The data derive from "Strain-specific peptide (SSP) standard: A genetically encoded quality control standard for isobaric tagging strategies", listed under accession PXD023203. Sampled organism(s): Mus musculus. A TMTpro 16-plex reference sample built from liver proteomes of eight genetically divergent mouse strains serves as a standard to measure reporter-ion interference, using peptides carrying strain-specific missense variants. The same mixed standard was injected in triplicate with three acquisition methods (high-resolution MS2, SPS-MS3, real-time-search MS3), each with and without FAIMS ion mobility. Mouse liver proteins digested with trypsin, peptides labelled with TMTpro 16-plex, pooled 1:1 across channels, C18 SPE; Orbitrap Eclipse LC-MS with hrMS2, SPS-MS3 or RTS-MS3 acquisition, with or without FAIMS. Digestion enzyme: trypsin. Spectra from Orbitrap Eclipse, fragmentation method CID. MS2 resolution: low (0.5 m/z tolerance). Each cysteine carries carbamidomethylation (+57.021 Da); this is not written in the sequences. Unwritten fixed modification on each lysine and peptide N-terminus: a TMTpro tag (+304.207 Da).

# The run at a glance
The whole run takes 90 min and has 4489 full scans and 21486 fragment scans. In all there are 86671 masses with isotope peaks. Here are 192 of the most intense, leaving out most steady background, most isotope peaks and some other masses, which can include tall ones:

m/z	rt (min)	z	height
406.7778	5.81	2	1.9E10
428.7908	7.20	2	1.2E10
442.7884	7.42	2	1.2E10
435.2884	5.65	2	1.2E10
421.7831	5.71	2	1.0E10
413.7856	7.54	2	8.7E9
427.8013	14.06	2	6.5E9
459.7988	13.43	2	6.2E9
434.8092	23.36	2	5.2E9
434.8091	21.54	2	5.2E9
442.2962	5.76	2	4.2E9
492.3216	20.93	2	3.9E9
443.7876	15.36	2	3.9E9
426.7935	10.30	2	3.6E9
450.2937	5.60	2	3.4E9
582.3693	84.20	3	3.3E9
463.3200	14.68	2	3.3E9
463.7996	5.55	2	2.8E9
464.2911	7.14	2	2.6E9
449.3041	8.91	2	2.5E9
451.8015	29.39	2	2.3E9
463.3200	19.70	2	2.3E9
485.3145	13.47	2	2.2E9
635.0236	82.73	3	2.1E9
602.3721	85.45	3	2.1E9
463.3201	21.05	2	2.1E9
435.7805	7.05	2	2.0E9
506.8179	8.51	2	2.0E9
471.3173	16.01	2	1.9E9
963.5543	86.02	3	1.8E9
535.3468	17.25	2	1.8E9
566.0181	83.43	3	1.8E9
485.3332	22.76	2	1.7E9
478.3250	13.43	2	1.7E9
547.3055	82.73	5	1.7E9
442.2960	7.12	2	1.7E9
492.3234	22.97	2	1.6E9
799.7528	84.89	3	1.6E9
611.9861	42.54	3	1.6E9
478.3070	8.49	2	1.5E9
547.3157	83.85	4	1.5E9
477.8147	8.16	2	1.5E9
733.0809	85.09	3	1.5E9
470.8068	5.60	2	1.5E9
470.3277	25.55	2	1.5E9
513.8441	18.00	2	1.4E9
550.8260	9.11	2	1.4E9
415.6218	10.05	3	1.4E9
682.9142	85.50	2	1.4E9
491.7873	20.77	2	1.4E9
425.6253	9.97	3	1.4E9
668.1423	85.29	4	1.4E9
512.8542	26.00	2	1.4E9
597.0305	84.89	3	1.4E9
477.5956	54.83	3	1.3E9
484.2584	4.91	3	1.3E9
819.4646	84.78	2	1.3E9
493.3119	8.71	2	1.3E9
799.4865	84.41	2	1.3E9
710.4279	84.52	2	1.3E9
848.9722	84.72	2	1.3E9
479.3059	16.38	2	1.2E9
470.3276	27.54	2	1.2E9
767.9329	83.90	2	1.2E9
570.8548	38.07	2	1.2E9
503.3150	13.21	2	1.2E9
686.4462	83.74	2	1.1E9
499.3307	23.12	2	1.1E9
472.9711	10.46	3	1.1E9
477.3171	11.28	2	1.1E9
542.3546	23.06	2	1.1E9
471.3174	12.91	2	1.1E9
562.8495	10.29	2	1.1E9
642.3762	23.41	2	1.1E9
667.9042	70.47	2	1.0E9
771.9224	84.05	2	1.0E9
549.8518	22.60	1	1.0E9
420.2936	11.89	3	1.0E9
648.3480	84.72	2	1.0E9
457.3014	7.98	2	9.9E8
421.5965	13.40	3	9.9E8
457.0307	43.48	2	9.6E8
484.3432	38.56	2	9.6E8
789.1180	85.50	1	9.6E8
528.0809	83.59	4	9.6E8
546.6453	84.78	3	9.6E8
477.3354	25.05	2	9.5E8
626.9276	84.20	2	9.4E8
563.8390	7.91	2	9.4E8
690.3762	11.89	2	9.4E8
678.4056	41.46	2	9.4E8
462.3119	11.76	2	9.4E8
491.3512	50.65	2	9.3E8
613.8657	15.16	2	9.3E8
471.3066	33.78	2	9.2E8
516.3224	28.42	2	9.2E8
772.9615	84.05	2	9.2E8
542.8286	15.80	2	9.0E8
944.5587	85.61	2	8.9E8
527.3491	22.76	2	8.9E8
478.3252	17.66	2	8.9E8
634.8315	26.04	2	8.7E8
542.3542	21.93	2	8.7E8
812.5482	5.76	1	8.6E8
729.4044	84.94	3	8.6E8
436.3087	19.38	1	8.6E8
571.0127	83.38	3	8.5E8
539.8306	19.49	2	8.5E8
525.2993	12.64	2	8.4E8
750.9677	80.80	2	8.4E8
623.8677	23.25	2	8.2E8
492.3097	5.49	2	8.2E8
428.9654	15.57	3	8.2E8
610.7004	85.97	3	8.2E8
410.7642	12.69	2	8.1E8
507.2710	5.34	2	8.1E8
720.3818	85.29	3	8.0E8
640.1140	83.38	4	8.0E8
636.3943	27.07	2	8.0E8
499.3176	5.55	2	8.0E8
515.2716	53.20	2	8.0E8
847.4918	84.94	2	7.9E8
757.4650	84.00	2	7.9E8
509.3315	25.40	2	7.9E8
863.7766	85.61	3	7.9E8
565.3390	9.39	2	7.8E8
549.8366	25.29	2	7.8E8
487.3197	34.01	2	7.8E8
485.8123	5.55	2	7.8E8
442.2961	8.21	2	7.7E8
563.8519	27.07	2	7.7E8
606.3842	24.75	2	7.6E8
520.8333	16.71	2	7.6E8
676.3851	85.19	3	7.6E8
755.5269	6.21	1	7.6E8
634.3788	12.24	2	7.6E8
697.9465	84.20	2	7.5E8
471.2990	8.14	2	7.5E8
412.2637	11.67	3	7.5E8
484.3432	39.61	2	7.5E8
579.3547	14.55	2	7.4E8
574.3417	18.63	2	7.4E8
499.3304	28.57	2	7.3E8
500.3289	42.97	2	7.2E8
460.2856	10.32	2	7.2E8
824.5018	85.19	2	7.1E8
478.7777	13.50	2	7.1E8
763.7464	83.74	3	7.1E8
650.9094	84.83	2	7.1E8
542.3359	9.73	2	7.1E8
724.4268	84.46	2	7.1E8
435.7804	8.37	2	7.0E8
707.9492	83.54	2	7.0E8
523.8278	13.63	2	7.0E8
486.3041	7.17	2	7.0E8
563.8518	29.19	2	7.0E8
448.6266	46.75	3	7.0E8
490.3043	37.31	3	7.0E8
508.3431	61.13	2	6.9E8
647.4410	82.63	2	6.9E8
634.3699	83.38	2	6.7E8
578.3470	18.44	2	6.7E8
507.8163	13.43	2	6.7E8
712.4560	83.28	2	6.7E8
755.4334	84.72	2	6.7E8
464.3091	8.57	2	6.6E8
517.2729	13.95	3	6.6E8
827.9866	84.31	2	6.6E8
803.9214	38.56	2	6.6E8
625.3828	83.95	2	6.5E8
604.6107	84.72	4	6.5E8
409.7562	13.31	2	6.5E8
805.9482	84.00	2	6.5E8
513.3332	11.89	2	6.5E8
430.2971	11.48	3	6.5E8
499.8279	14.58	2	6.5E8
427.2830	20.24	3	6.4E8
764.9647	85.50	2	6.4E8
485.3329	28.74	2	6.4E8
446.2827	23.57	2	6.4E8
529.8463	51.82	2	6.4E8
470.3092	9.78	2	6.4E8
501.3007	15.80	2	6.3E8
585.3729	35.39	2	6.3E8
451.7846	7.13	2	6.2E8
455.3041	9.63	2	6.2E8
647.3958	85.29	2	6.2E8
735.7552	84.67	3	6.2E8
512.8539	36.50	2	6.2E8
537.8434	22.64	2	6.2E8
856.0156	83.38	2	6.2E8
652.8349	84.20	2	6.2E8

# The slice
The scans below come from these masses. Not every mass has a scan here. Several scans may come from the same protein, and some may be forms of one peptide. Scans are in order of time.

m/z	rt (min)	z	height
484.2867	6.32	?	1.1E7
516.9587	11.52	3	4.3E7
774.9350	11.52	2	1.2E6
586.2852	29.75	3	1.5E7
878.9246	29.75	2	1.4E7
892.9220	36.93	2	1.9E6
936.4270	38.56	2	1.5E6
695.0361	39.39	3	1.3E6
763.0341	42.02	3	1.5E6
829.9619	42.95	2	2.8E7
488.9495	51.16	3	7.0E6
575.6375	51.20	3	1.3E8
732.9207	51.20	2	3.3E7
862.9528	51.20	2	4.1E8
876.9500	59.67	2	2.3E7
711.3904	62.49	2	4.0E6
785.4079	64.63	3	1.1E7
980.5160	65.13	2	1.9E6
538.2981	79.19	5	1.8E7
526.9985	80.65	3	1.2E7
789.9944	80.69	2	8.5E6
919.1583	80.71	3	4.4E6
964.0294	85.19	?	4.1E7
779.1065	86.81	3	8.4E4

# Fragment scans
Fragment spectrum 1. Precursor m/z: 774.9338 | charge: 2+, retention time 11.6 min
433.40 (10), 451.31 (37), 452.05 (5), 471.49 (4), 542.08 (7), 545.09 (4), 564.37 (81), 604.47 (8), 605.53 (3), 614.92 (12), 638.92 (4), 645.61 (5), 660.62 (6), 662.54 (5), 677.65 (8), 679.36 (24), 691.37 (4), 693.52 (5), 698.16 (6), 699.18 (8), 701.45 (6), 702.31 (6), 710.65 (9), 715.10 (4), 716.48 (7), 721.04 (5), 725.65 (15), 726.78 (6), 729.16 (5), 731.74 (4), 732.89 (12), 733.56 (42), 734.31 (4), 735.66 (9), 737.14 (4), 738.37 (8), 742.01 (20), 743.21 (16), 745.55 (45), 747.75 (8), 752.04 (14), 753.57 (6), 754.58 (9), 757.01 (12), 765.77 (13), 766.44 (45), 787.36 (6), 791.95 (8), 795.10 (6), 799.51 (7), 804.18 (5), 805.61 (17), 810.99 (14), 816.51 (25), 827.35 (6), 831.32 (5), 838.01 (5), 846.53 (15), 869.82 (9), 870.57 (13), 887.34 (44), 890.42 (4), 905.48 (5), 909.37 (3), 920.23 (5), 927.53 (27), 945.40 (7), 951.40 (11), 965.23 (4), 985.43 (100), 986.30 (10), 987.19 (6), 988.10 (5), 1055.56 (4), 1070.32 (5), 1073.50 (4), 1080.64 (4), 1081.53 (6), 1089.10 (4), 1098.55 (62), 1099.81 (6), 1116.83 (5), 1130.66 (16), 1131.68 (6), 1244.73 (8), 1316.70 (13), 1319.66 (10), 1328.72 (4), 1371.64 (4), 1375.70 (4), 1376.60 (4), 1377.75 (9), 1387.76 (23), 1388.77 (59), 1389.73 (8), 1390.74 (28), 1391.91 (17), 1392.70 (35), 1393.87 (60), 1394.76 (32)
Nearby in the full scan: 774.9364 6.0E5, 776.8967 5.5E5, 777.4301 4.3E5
Explained peaks:
b6	985.43
y2	564.37
b7	1098.55
b4	733.56
y1	451.31
y5-H2O	927.53
y4	816.51
y3	679.36
y7	1130.66
b5	870.57
prec-H2O++	765.77
y1-H2O	433.40
b6 iso1	986.30
b3	604.47
y4-NH3	799.51
b7-NH3	1081.53
y7 iso1	1131.68
y6-H2O	1055.56
y6	1073.50
b3 iso1	605.53
Ranking:
1. NGQEHDIK (99%)

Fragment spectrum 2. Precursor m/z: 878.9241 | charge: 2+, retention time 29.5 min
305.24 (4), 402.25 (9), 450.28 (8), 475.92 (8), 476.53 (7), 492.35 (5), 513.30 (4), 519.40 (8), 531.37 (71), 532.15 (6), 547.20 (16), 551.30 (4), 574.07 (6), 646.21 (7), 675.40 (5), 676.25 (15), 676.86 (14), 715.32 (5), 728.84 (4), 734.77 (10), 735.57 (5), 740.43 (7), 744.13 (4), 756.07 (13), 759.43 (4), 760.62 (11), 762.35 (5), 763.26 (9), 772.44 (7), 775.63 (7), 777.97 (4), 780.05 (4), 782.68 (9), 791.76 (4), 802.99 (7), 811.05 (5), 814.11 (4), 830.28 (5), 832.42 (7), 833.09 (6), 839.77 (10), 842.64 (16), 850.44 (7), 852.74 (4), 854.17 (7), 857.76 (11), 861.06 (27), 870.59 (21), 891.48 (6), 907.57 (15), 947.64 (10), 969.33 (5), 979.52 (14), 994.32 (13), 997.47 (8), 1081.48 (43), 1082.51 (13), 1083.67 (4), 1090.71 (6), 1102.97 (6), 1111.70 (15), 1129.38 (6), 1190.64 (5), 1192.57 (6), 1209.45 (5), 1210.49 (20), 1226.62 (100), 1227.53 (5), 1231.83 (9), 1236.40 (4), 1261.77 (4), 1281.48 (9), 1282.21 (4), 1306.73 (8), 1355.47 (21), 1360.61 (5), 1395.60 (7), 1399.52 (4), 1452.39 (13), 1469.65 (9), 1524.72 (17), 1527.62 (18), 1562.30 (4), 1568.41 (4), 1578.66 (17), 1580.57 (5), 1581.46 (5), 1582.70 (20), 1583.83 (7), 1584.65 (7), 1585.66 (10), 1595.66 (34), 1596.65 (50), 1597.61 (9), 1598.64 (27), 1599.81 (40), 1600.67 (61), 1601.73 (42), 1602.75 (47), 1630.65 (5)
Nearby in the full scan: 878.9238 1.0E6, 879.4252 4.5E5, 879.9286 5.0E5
Explained peaks:
b9	1226.62
y4	531.37
y9	1081.48
b10	1355.47
b12	1582.70
y10	1210.49
b3	547.20
y7	907.57
b4	676.25
b8	1111.70
b7-H2O	979.52
y8	994.32
y9 iso1	1082.51
b11	1469.65
b5	763.26
y11	1281.48
y3	402.25
a3	519.40
b7	997.47
b6-H2O	832.42
y12	1395.60
y5	646.21
b12 iso1	1583.83
b6	850.44
y10-H2O	1192.57
b9-NH3	1209.45
b9 iso1	1227.53
y4-H2O	513.30
Ranking:
1. GNAESSFNDENLR (99%)

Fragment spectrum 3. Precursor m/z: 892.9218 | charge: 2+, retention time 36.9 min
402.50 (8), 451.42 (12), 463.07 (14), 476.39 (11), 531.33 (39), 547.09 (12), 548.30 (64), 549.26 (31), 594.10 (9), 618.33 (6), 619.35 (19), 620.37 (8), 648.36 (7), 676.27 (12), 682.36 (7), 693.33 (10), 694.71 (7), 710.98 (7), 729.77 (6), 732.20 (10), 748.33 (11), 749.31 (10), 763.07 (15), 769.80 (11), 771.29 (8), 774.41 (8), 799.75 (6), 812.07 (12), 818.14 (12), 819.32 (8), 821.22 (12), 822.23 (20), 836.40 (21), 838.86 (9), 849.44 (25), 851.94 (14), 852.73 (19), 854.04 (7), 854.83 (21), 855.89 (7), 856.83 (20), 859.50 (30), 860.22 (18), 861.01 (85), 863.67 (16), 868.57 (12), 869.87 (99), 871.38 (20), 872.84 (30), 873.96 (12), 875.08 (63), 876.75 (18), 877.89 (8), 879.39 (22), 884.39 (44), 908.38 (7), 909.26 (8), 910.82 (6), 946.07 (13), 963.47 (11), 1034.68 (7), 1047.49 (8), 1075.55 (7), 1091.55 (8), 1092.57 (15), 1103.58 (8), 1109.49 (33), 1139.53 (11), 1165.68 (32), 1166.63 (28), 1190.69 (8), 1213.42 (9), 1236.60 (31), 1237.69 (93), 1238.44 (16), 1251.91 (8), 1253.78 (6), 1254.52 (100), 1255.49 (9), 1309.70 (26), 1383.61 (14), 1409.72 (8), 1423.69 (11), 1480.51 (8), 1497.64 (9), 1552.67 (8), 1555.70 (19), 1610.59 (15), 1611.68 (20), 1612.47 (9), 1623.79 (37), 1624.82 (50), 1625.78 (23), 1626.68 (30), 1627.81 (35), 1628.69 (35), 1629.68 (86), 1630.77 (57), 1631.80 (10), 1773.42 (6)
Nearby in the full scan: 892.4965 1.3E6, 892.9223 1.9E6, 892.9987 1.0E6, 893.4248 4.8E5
Compared with scan 2, the neutral mass is about 28.00 Da heavier. Shared peaks include scan 2's b4, y3 and y4. Shifted by that mass: that scan's b8 to 1139.53, b9 to 1254.52, b10 to 1383.61, b11 to 1497.64, b12 to 1610.59.
Explained peaks:
b9	1254.52
prec-H2O++	884.39
y4	531.33
y9	1109.49
b9-H2O	1236.60
y11	1309.70
y10	1238.44
y9-NH3	1092.57
b12	1610.59
b10	1383.61
b4	676.27
y12	1423.69
b2	476.39
b8	1139.53
b9 iso1	1255.49
b11	1497.64
y3	402.50
b11-NH3	1480.51
y9-H2O	1091.55
a4	648.36
Ranking:
1. GNAESS(fo)FNDENLR (55%)
2. GNAES(fo)SFNDENLR (30%)
The site of the modification is ambiguous.

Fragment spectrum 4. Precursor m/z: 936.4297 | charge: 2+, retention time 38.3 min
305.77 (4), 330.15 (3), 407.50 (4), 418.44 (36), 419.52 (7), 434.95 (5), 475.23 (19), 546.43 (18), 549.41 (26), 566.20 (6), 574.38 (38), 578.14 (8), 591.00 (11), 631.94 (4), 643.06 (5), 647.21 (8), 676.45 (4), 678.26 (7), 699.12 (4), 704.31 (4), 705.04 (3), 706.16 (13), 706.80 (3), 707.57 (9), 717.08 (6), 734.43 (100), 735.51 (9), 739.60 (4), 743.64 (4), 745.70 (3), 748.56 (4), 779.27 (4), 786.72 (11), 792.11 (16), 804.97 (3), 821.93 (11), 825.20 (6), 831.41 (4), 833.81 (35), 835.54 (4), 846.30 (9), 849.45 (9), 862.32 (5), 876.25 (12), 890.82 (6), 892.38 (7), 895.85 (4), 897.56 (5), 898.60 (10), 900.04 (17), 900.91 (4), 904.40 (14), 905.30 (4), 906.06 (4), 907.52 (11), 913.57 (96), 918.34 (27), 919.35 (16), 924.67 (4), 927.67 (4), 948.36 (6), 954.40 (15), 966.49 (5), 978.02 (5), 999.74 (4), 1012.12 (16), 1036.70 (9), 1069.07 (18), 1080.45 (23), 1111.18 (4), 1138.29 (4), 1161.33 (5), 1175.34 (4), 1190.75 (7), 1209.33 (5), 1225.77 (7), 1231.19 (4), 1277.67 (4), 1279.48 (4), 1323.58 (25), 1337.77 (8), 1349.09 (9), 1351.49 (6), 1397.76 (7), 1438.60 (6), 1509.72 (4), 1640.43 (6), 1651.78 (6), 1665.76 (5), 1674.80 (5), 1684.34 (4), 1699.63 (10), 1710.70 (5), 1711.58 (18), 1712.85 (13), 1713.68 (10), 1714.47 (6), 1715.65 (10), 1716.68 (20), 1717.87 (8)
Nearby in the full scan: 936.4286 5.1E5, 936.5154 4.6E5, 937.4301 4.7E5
Explained peaks:
b2	549.41
y12	1323.58
y10	1080.45
y4	475.23
b5	849.45
y6	647.21
b6	948.36
y13	1438.60
b5-H2O	831.41
Ranking:
1. EDNEGVYNGS(fo)WGGR (40%)
2. anything else (60%)

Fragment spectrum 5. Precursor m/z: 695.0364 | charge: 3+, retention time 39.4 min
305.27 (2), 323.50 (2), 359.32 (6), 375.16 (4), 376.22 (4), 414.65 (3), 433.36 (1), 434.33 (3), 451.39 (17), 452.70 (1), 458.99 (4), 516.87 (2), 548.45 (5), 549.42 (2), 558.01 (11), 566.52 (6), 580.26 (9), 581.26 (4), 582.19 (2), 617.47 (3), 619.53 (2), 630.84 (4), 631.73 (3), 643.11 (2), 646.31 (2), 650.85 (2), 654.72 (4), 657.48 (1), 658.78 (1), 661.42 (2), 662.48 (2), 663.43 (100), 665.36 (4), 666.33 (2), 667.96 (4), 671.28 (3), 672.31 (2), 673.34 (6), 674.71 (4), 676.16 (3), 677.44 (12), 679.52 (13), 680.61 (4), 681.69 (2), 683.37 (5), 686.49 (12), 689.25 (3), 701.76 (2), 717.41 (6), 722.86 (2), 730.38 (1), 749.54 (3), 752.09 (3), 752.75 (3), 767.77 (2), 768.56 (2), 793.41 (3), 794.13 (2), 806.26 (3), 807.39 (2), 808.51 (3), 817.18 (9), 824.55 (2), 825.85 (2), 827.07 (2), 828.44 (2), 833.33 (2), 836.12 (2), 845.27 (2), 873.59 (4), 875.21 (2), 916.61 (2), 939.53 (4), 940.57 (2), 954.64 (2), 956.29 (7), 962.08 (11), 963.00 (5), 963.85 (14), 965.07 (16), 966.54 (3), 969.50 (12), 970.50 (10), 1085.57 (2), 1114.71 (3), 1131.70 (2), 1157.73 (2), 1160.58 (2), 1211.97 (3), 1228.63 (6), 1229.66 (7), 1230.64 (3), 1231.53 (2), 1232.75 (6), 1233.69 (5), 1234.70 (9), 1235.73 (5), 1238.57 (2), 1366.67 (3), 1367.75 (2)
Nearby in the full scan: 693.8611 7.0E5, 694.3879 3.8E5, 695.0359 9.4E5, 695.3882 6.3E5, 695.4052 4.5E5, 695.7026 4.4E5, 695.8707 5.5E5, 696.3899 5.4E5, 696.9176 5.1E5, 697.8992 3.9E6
Explained peaks:
y1	451.39
b6	969.50
y7++	558.01
b12++	817.18
y2	580.26
y3	717.41
y9++	667.96
y2 iso1	581.26
y1-NH3	434.33
b10	1366.67
b4	749.54
y7	1114.71
b10 iso1	1367.75
b9	1238.57
Ranking:
1. SLS(fo)EGYPTAQHEK (45%)
2. S(fo)LSEGYPTAQHEK (45%)
3. anything else (10%)
The site of the modification is ambiguous.

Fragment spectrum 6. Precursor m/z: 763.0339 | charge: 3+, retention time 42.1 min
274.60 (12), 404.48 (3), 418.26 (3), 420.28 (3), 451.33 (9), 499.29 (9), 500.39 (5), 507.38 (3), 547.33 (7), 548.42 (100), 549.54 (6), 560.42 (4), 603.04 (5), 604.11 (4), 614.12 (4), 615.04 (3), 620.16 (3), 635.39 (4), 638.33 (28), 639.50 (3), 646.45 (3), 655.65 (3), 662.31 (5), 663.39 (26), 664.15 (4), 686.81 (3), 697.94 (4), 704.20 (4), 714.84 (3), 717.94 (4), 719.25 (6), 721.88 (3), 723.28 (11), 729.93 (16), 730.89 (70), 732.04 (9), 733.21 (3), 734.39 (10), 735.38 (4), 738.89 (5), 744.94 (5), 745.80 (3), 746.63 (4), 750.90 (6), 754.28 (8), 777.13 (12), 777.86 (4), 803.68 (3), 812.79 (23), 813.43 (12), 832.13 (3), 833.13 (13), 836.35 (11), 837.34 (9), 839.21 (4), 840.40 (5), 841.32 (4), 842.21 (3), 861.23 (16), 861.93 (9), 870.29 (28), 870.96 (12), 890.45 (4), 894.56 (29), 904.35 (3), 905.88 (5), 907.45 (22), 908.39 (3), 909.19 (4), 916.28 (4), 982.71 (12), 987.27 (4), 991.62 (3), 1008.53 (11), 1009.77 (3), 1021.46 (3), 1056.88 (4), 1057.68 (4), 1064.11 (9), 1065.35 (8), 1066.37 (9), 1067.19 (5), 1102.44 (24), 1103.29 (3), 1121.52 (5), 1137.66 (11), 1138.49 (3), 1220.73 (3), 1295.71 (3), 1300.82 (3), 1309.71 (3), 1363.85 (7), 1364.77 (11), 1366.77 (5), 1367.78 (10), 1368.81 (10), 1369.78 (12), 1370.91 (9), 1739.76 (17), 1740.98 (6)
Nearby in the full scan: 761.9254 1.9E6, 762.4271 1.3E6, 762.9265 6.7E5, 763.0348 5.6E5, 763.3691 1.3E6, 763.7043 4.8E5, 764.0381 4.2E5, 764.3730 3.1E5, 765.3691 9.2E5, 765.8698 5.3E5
Explained peaks:
y2	548.42
b14++	870.29
b3	638.33
y3	663.39
b13++	812.79
b6	907.45
b14	1739.76
y12++	777.13
b5	836.35
b8	1137.66
b7	1008.53
y4	734.39
y1	451.33
y7++	547.33
y2 iso1	549.54
b1	420.28
b3 iso1	639.50
b8 iso1	1138.49
b10	1309.71
b6 iso1	908.39
b2	507.38
Ranking:
1. DSMPTATEGDDEADPK (99%)

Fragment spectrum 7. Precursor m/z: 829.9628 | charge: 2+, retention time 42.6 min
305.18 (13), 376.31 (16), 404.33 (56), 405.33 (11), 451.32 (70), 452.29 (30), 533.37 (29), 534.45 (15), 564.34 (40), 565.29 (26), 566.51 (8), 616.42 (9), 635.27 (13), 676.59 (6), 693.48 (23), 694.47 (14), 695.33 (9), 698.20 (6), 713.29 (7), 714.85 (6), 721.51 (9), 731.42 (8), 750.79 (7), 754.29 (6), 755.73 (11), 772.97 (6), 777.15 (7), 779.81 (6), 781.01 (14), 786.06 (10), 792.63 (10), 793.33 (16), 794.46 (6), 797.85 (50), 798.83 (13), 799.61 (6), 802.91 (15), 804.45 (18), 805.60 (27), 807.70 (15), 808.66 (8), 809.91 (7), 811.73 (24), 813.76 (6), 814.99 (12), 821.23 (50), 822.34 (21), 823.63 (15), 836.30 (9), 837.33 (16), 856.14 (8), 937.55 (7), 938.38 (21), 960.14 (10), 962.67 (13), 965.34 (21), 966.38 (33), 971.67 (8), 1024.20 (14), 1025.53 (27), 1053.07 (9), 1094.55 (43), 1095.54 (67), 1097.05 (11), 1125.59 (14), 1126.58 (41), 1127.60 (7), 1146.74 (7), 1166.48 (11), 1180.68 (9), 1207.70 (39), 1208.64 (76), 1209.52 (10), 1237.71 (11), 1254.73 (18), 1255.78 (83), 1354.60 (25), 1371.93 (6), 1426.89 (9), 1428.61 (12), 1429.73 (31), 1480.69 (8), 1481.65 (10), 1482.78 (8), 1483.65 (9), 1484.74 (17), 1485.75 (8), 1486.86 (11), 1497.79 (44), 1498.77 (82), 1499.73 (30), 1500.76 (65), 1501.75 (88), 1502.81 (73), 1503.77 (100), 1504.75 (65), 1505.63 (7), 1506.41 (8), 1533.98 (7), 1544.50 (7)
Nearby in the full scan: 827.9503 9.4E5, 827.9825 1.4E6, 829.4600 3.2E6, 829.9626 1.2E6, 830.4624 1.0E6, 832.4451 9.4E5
Explained peaks:
y1	451.32
b1	404.33
b7	1094.55
y2	564.34
b8	1207.70
b2	533.37
y3	693.48
y8	1254.73
a1	376.31
y7	1125.59
y3 iso1	694.47
b1 iso1	405.33
b4	721.51
b3-H2O	616.42
y3-NH3	676.59
Ranking:
1. VETSDEEIK picked at isotope +1 (90%)
2. FLQSGPCNK (5%)
More than one sequence is compatible with the scan.

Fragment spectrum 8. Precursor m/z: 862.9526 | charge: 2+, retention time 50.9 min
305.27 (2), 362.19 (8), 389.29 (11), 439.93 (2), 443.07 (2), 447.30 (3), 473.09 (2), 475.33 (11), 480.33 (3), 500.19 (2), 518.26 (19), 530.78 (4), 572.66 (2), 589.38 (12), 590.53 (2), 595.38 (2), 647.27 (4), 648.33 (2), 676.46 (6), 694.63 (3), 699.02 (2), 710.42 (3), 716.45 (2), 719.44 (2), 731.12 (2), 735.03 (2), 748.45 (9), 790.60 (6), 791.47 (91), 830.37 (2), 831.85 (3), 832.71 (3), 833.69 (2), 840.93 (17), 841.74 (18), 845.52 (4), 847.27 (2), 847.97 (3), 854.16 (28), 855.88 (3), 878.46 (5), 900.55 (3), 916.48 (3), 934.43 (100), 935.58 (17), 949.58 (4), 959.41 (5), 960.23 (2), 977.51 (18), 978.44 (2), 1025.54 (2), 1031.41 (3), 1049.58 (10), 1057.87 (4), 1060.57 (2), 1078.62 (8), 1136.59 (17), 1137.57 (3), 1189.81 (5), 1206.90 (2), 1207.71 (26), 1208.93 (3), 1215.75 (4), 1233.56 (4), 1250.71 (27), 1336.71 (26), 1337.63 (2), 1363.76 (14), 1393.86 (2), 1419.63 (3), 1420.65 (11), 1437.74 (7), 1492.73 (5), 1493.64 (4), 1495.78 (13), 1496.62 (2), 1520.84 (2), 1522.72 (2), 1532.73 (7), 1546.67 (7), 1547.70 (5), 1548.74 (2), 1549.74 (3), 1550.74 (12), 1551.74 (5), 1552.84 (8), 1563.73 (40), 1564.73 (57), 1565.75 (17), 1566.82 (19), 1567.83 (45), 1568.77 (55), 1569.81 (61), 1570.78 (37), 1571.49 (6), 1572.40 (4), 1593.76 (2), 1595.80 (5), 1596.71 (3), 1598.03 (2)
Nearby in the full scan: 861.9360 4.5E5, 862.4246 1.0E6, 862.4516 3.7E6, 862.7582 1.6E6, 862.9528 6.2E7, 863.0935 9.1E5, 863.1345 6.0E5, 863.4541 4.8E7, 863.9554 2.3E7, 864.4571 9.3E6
Explained peaks:
y8	934.43
b5	791.47
prec-H2O++	854.16
y11	1250.71
b9	1207.71
b10	1336.71
y4	518.26
b7	977.51
y8 iso1	935.58
y10	1136.59
y12	1363.76
b3	589.38
b12	1550.74
b11-NH3	1420.65
b2	475.33
y3	389.29
y9	1049.58
y6	748.45
b1	362.19
b8	1078.62
b12-H2O	1532.73
b11	1437.74
b4	676.46
b6	878.46
b7-H2O	959.41
b12 iso1	1551.74
y11-NH3	1233.56
a7	949.58
y5	647.27
b11-H2O	1419.63
y8-H2O	916.48
a2	447.30
y9-H2O	1031.41
y10 iso1	1137.57
b8-H2O	1060.57
b7-H2O iso1	960.23
y5 iso1	648.33
b7 iso1	978.44
b10 iso1	1337.63
b3 iso1	590.53
Ranking:
1. GLNSDSVTEETLR (99%)

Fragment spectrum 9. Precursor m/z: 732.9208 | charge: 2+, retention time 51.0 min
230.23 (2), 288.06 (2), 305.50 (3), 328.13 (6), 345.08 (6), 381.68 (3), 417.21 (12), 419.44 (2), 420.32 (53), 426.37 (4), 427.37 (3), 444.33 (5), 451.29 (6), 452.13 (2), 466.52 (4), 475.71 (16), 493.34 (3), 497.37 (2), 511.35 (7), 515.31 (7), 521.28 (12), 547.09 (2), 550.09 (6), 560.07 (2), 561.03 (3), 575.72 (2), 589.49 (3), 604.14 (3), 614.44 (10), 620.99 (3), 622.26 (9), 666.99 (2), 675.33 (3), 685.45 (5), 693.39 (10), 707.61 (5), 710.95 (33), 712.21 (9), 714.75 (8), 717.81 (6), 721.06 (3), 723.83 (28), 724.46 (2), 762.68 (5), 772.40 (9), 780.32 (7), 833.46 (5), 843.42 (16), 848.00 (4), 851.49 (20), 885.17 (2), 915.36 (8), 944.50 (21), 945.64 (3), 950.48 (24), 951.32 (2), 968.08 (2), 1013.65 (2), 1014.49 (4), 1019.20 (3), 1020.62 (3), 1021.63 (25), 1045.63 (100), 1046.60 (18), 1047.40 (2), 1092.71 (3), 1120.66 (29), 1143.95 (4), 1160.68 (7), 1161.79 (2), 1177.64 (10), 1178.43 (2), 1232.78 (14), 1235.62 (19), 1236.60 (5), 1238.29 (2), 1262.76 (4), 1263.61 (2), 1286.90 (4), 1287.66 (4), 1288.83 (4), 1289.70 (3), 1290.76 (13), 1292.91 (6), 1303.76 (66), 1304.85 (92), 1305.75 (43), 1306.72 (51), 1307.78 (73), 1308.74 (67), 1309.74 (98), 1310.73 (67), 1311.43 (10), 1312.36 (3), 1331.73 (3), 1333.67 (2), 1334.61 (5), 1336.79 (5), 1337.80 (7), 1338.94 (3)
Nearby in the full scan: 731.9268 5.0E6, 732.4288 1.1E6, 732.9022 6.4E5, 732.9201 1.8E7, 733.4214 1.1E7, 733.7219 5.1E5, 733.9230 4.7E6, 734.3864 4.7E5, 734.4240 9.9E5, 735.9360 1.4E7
Explained peaks:
y11	1045.63
b1	420.32
b9	1120.66
prec-H2O++	723.83
b8	1021.63
b7	950.48
y10	944.50
b6	851.49
y11 iso1	1046.60
y9	843.42
b11	1290.76
b2	521.28
b10	1177.64
b4	693.39
y6	614.44
b3	622.26
y8	772.40
y5	515.31
b6-H2O	833.46
y4	444.33
y7	685.45
a11	1262.76
b4-H2O	675.33
y10 iso1	945.64
a2	493.34
b7 iso1	951.32
y5-H2O	497.37
Ranking:
1. DTTASAVAVGLR (99%)

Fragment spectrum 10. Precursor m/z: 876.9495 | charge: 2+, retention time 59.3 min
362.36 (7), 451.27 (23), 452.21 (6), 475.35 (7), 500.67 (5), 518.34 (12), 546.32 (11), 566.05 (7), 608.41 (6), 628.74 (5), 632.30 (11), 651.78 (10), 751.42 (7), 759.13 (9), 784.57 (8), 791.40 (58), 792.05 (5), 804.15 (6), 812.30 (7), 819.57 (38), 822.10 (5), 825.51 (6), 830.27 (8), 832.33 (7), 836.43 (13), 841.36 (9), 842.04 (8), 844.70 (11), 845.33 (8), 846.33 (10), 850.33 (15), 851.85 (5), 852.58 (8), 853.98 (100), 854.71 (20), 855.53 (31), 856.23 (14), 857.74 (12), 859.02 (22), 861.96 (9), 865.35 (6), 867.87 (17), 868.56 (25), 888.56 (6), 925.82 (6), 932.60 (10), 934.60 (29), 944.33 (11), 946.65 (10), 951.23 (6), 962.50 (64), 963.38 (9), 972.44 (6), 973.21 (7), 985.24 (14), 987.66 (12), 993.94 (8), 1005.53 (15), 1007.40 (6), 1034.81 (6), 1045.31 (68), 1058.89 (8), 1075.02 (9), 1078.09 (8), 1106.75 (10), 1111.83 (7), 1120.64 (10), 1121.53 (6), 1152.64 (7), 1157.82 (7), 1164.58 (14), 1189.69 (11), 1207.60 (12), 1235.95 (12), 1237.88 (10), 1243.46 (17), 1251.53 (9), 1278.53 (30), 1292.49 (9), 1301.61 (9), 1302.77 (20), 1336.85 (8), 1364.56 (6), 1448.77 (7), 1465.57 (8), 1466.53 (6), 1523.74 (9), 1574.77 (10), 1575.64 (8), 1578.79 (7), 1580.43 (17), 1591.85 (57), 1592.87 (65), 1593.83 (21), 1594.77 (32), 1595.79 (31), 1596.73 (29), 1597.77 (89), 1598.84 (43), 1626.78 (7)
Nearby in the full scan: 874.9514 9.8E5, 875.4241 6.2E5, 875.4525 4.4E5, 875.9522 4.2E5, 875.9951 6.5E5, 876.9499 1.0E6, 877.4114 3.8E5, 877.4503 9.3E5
Explained peaks:
y8	962.50
b5	791.40
y11	1278.53
prec-H2O++	867.87
b7	1005.53
y10	1164.58
y4	518.34
b8	1106.75
y8 iso1	963.38
b11	1465.57
b11-NH3	1448.77
b1	362.36
b2	475.35
b12	1578.79
b10	1364.56
b6-H2O	888.56
b11 iso1	1466.53
Ranking:
1. GLNSDS(fo)VTEETLR (35%)
2. anything else (65%)

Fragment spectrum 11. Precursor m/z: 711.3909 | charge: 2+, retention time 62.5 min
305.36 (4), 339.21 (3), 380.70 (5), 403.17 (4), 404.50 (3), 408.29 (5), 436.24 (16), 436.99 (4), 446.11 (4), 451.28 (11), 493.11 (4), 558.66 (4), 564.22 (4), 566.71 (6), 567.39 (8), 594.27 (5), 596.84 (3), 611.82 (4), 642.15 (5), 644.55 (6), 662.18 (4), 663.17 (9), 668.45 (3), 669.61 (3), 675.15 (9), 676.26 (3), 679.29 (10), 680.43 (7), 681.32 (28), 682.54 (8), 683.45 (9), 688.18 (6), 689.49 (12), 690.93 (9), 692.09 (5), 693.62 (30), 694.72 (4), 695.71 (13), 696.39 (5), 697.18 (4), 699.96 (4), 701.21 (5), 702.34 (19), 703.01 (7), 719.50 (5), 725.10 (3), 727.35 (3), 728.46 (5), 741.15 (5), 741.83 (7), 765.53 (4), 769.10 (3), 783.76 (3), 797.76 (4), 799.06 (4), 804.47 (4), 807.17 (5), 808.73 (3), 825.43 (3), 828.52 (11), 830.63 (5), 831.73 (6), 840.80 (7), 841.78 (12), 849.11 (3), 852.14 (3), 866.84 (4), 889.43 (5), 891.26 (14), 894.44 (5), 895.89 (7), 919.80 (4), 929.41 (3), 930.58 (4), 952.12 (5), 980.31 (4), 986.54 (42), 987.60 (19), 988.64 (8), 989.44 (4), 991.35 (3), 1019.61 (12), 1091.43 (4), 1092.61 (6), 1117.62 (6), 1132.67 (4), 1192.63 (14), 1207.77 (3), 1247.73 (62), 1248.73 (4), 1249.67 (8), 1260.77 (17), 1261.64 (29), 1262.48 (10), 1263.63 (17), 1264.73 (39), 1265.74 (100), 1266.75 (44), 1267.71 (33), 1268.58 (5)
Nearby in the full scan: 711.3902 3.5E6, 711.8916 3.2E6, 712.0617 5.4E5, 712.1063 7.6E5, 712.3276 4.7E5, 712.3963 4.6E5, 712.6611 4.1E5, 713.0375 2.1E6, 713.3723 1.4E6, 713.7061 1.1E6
Explained peaks:
b9	1247.73
y9	986.54
b4	681.32
prec-H2O++	702.34
y9 iso1	987.60
b1	436.24
b6	891.26
b7	1019.61
y7	828.52
b4-H2O	663.17
b3	594.27
a1	408.29
b9 iso1	1248.73
y3	403.17
b8	1132.67
Ranking:
1. MGTSPLQIDR (99%)

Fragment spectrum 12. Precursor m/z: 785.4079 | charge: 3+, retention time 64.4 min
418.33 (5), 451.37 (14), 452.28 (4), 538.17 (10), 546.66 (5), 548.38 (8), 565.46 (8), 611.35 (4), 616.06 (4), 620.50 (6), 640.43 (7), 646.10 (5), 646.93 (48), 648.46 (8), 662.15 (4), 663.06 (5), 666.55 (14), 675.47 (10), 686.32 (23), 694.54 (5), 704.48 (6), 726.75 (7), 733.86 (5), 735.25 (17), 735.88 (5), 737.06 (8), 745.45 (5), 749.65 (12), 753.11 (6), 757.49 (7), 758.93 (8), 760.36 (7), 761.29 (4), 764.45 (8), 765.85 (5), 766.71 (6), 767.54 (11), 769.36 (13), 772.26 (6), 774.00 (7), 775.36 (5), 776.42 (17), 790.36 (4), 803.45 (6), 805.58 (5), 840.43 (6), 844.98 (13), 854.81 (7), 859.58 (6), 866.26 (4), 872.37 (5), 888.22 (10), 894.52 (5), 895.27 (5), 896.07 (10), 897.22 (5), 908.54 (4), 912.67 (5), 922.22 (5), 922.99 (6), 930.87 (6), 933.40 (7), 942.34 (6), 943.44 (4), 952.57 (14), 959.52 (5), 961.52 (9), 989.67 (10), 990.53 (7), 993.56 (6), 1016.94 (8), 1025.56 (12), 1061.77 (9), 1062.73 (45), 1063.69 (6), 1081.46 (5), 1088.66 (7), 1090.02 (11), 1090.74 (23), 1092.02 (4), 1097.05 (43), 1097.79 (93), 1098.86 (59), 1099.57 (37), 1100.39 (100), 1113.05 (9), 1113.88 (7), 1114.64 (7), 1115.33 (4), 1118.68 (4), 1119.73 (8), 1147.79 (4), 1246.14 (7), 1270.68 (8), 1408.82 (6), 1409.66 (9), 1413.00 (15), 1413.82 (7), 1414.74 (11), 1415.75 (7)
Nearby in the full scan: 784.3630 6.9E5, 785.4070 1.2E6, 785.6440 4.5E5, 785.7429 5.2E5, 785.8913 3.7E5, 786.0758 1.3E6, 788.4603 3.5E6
Explained peaks:
y9++	646.93
b8	1062.73
y12++	776.42
b16++ or y15-H2O++	952.57
y1	451.37
y3	666.55
b14++	844.98
b13++	769.36
y12-H2O++	767.54
y14-H2O++	896.07
b4	675.47
y15++	961.52
y3-H2O	648.46
b5	803.45
b8 iso1	1063.69
y10++	704.48
y1 iso1	452.28
Ranking:
1. AGLEQGSDAGYLAESQK with a sodium ion in place of a proton (+21.982 Da) (unlocalised) (90%)

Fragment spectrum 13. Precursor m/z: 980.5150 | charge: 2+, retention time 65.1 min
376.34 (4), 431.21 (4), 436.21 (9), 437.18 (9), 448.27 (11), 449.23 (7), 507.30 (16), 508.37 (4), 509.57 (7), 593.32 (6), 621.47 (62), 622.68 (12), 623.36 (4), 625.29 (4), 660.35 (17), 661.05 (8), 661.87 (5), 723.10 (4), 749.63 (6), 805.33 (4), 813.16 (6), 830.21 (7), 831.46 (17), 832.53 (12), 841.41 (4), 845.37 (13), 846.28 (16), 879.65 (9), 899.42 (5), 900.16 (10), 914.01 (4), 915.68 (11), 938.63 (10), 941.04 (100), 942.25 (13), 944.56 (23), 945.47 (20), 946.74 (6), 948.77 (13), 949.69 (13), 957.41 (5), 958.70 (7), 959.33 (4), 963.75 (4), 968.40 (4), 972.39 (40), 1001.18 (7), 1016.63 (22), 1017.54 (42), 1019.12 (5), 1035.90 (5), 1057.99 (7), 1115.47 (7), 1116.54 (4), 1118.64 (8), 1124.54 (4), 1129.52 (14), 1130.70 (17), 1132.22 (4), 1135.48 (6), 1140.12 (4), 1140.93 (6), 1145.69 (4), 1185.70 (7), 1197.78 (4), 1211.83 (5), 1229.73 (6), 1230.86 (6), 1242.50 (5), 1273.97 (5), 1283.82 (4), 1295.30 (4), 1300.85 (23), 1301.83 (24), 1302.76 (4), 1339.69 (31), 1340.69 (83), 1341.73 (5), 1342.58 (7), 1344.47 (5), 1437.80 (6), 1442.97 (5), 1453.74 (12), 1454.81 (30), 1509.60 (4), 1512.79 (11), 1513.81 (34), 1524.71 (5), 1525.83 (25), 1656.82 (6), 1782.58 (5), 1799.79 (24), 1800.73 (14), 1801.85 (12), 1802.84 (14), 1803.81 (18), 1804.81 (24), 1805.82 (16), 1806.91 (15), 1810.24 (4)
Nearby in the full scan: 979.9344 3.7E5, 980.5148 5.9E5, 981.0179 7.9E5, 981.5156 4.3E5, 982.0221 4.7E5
Explained peaks:
b3	621.47
prec-NH3++	972.39
y14	1339.69
b11	1300.85
b6	944.56
y11	1016.63
b5	831.46
y6	660.35
b2	507.30
y12	1129.52
y9	845.37
y15	1453.74
b13	1512.79
y4	448.27
b1	436.21
b10	1229.73
a3	593.32
y16	1524.71
y4-NH3	431.21
b2 iso1	508.37
b11-NH3	1283.82
Ranking:
1. MANPIIGNGGAPDTTAR (99%)

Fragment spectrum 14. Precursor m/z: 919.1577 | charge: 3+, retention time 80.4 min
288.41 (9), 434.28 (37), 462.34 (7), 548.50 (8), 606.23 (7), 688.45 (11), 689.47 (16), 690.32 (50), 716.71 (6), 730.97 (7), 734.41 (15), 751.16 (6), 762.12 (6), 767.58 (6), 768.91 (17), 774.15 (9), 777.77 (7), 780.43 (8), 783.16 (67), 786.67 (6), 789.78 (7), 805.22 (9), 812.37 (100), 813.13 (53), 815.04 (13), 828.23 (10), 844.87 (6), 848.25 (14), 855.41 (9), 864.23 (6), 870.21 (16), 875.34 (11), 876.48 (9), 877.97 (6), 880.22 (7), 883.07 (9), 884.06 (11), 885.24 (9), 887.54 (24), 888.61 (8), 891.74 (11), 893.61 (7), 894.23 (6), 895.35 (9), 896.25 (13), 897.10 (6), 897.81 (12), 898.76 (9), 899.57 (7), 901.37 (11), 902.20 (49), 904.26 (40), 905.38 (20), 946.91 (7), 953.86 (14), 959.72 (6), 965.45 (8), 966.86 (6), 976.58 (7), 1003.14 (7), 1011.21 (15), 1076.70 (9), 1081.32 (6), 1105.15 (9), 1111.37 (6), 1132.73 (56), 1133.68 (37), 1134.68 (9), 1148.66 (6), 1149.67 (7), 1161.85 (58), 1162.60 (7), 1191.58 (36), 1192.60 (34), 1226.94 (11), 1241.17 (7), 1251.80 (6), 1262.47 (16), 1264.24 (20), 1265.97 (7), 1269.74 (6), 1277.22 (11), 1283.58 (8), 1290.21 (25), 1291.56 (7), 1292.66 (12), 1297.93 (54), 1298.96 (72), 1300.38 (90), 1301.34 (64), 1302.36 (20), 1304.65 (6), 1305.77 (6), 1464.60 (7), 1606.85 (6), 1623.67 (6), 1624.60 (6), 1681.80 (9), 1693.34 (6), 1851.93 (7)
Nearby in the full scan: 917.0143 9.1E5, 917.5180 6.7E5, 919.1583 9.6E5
Explained peaks: no ion series assigned
Ranking: none found

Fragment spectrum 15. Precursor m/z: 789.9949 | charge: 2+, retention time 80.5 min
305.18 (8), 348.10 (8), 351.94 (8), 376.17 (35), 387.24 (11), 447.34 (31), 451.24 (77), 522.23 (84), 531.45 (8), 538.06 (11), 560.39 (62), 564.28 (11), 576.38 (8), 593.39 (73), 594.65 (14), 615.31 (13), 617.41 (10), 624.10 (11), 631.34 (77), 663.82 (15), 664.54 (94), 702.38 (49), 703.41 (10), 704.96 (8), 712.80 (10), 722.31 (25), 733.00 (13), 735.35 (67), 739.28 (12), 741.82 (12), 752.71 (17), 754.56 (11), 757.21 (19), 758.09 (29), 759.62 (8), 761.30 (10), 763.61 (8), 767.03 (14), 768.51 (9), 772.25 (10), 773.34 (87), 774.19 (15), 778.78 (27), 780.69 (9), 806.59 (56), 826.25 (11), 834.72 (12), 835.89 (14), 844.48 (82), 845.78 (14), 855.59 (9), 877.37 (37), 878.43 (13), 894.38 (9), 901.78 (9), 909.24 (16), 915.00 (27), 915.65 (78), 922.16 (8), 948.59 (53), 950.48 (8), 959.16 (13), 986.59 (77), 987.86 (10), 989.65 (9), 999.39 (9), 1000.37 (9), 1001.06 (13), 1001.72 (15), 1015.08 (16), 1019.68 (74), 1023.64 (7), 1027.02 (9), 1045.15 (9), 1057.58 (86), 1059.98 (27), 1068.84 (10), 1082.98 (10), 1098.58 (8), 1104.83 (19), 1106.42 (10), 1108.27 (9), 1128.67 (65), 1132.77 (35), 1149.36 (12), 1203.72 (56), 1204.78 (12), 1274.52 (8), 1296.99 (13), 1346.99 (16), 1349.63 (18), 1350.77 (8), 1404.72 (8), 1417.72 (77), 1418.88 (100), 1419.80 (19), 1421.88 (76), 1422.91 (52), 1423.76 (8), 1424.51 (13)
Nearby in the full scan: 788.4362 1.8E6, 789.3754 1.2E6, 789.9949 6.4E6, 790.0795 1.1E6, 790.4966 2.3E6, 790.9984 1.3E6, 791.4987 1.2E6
Explained peaks:
y4	664.54
b6	773.34
b10	1057.58
y2	522.23
b7	844.48
b8	915.65
y1	451.24
b4	631.34
b9	986.59
y9	1019.68
y3	593.39
y5	735.35
b11	1128.67
b3	560.39
y11	1203.72
y6	806.59
y8	948.59
b5	702.38
y7	877.37
y10	1132.77
b1	376.17
b2	447.34
b6 iso1	774.19
y7 iso1	878.43
y11 iso1	1204.78
b5 iso1	703.41
a1	348.10
y3-NH3	576.38
Ranking:
1. AAIAAAAAAAAK (99%)

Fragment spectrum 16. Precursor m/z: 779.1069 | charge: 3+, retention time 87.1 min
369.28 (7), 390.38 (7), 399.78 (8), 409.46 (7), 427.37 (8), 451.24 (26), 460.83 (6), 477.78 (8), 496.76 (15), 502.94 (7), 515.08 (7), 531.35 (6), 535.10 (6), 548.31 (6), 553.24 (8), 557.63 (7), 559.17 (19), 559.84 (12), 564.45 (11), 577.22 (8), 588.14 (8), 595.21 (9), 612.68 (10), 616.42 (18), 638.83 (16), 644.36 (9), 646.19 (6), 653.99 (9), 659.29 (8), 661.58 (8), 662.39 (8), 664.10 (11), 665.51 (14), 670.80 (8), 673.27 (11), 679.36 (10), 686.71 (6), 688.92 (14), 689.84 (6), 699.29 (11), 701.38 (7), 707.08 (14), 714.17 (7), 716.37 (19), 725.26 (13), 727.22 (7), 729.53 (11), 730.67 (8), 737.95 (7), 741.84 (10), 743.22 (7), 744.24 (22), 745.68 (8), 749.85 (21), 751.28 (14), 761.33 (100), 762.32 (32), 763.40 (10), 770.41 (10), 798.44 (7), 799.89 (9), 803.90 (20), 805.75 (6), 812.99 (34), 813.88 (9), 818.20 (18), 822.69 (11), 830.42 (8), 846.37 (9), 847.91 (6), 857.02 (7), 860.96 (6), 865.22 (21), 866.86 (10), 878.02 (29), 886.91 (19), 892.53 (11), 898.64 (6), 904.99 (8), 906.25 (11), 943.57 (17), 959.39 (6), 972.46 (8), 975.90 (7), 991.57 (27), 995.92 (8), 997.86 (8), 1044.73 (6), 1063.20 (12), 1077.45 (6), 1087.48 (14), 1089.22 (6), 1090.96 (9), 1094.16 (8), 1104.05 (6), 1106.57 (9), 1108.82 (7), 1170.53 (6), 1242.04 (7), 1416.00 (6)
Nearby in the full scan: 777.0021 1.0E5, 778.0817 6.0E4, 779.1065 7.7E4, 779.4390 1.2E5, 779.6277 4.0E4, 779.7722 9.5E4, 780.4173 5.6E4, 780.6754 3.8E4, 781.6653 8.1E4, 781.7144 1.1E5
Explained peaks:
y6	991.57
y1	451.24
y13++	886.91
y10++	716.37
b9++	616.42
b14++	892.53
b3	564.45
b10++	673.27
b10-H2O++	664.10
y12++	830.42
b4-H2O	659.29
Ranking:
1. DGSIDLVINLPNNNTK (90%)

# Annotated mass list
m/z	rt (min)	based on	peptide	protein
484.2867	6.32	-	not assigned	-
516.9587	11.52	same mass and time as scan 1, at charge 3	NGQEHDIK	Cps1
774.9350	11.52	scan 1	NGQEHDIK	Cps1
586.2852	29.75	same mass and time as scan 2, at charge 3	GNAESSFNDENLR	Cyp2d10
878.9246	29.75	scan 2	GNAESSFNDENLR	Cyp2d10
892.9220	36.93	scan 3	GNAESS(fo)FNDENLR (site uncertain)	Cyp2d10
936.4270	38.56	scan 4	EDNEGVYNGS(fo)WGGR (only a guess)	Aldh7a1, if the peptide is right
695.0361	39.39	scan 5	SLS(fo)EGYPTAQHEK (site uncertain)	Acadvl
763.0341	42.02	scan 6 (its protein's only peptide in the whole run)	DSMPTATEGDDEADPK	Eefsec (rests on one peptide)
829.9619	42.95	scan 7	VETSDEEIK picked at isotope +1	Ephx1
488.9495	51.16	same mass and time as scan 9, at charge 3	DTTASAVAVGLR	Hadha
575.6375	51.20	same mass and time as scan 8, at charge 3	GLNSDSVTEETLR	Cps1
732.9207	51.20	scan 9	DTTASAVAVGLR	Hadha
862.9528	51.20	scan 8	GLNSDSVTEETLR	Cps1
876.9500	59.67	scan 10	GLNSDS(fo)VTEETLR (only a guess)	Cps1, if the peptide is right
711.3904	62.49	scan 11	MGTSPLQIDR	Cps1
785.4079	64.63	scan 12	AGLEQGSDAGYLAESQK plus a sodium ion in place of a proton (+21.982 Da), site not determined	Hadha
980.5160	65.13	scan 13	MANPIIGNGGAPDTTAR	Cps1
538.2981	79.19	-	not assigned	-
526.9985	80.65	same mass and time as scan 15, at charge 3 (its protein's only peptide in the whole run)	AAIAAAAAAAAK	Rpl14-ps1 (rests on one peptide)
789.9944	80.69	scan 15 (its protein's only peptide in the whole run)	AAIAAAAAAAAK	Rpl14-ps1 (rests on one peptide)
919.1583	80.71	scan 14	not assigned	-
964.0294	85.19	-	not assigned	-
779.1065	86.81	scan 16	DGSIDLVINLPNNNTK	Cps1

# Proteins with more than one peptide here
- Scans 1, 8, 11, 13 and 16: 5 peptides of Carbamoyl-phosphate synthase [ammonia], mitochondrial (Cps1, Q8C196). These scans cover residues 96-112, 893-905, 963-970, 1076-1085 and 1429-1444 of its 1500 residues. Scan 10 may belong here too.
- Scans 9 and 12: 2 peptides of Trifunctional enzyme subunit alpha, mitochondrial (Hadha, Q8BMS1). These scans cover residues 310-326 and 520-531 of its 763 residues.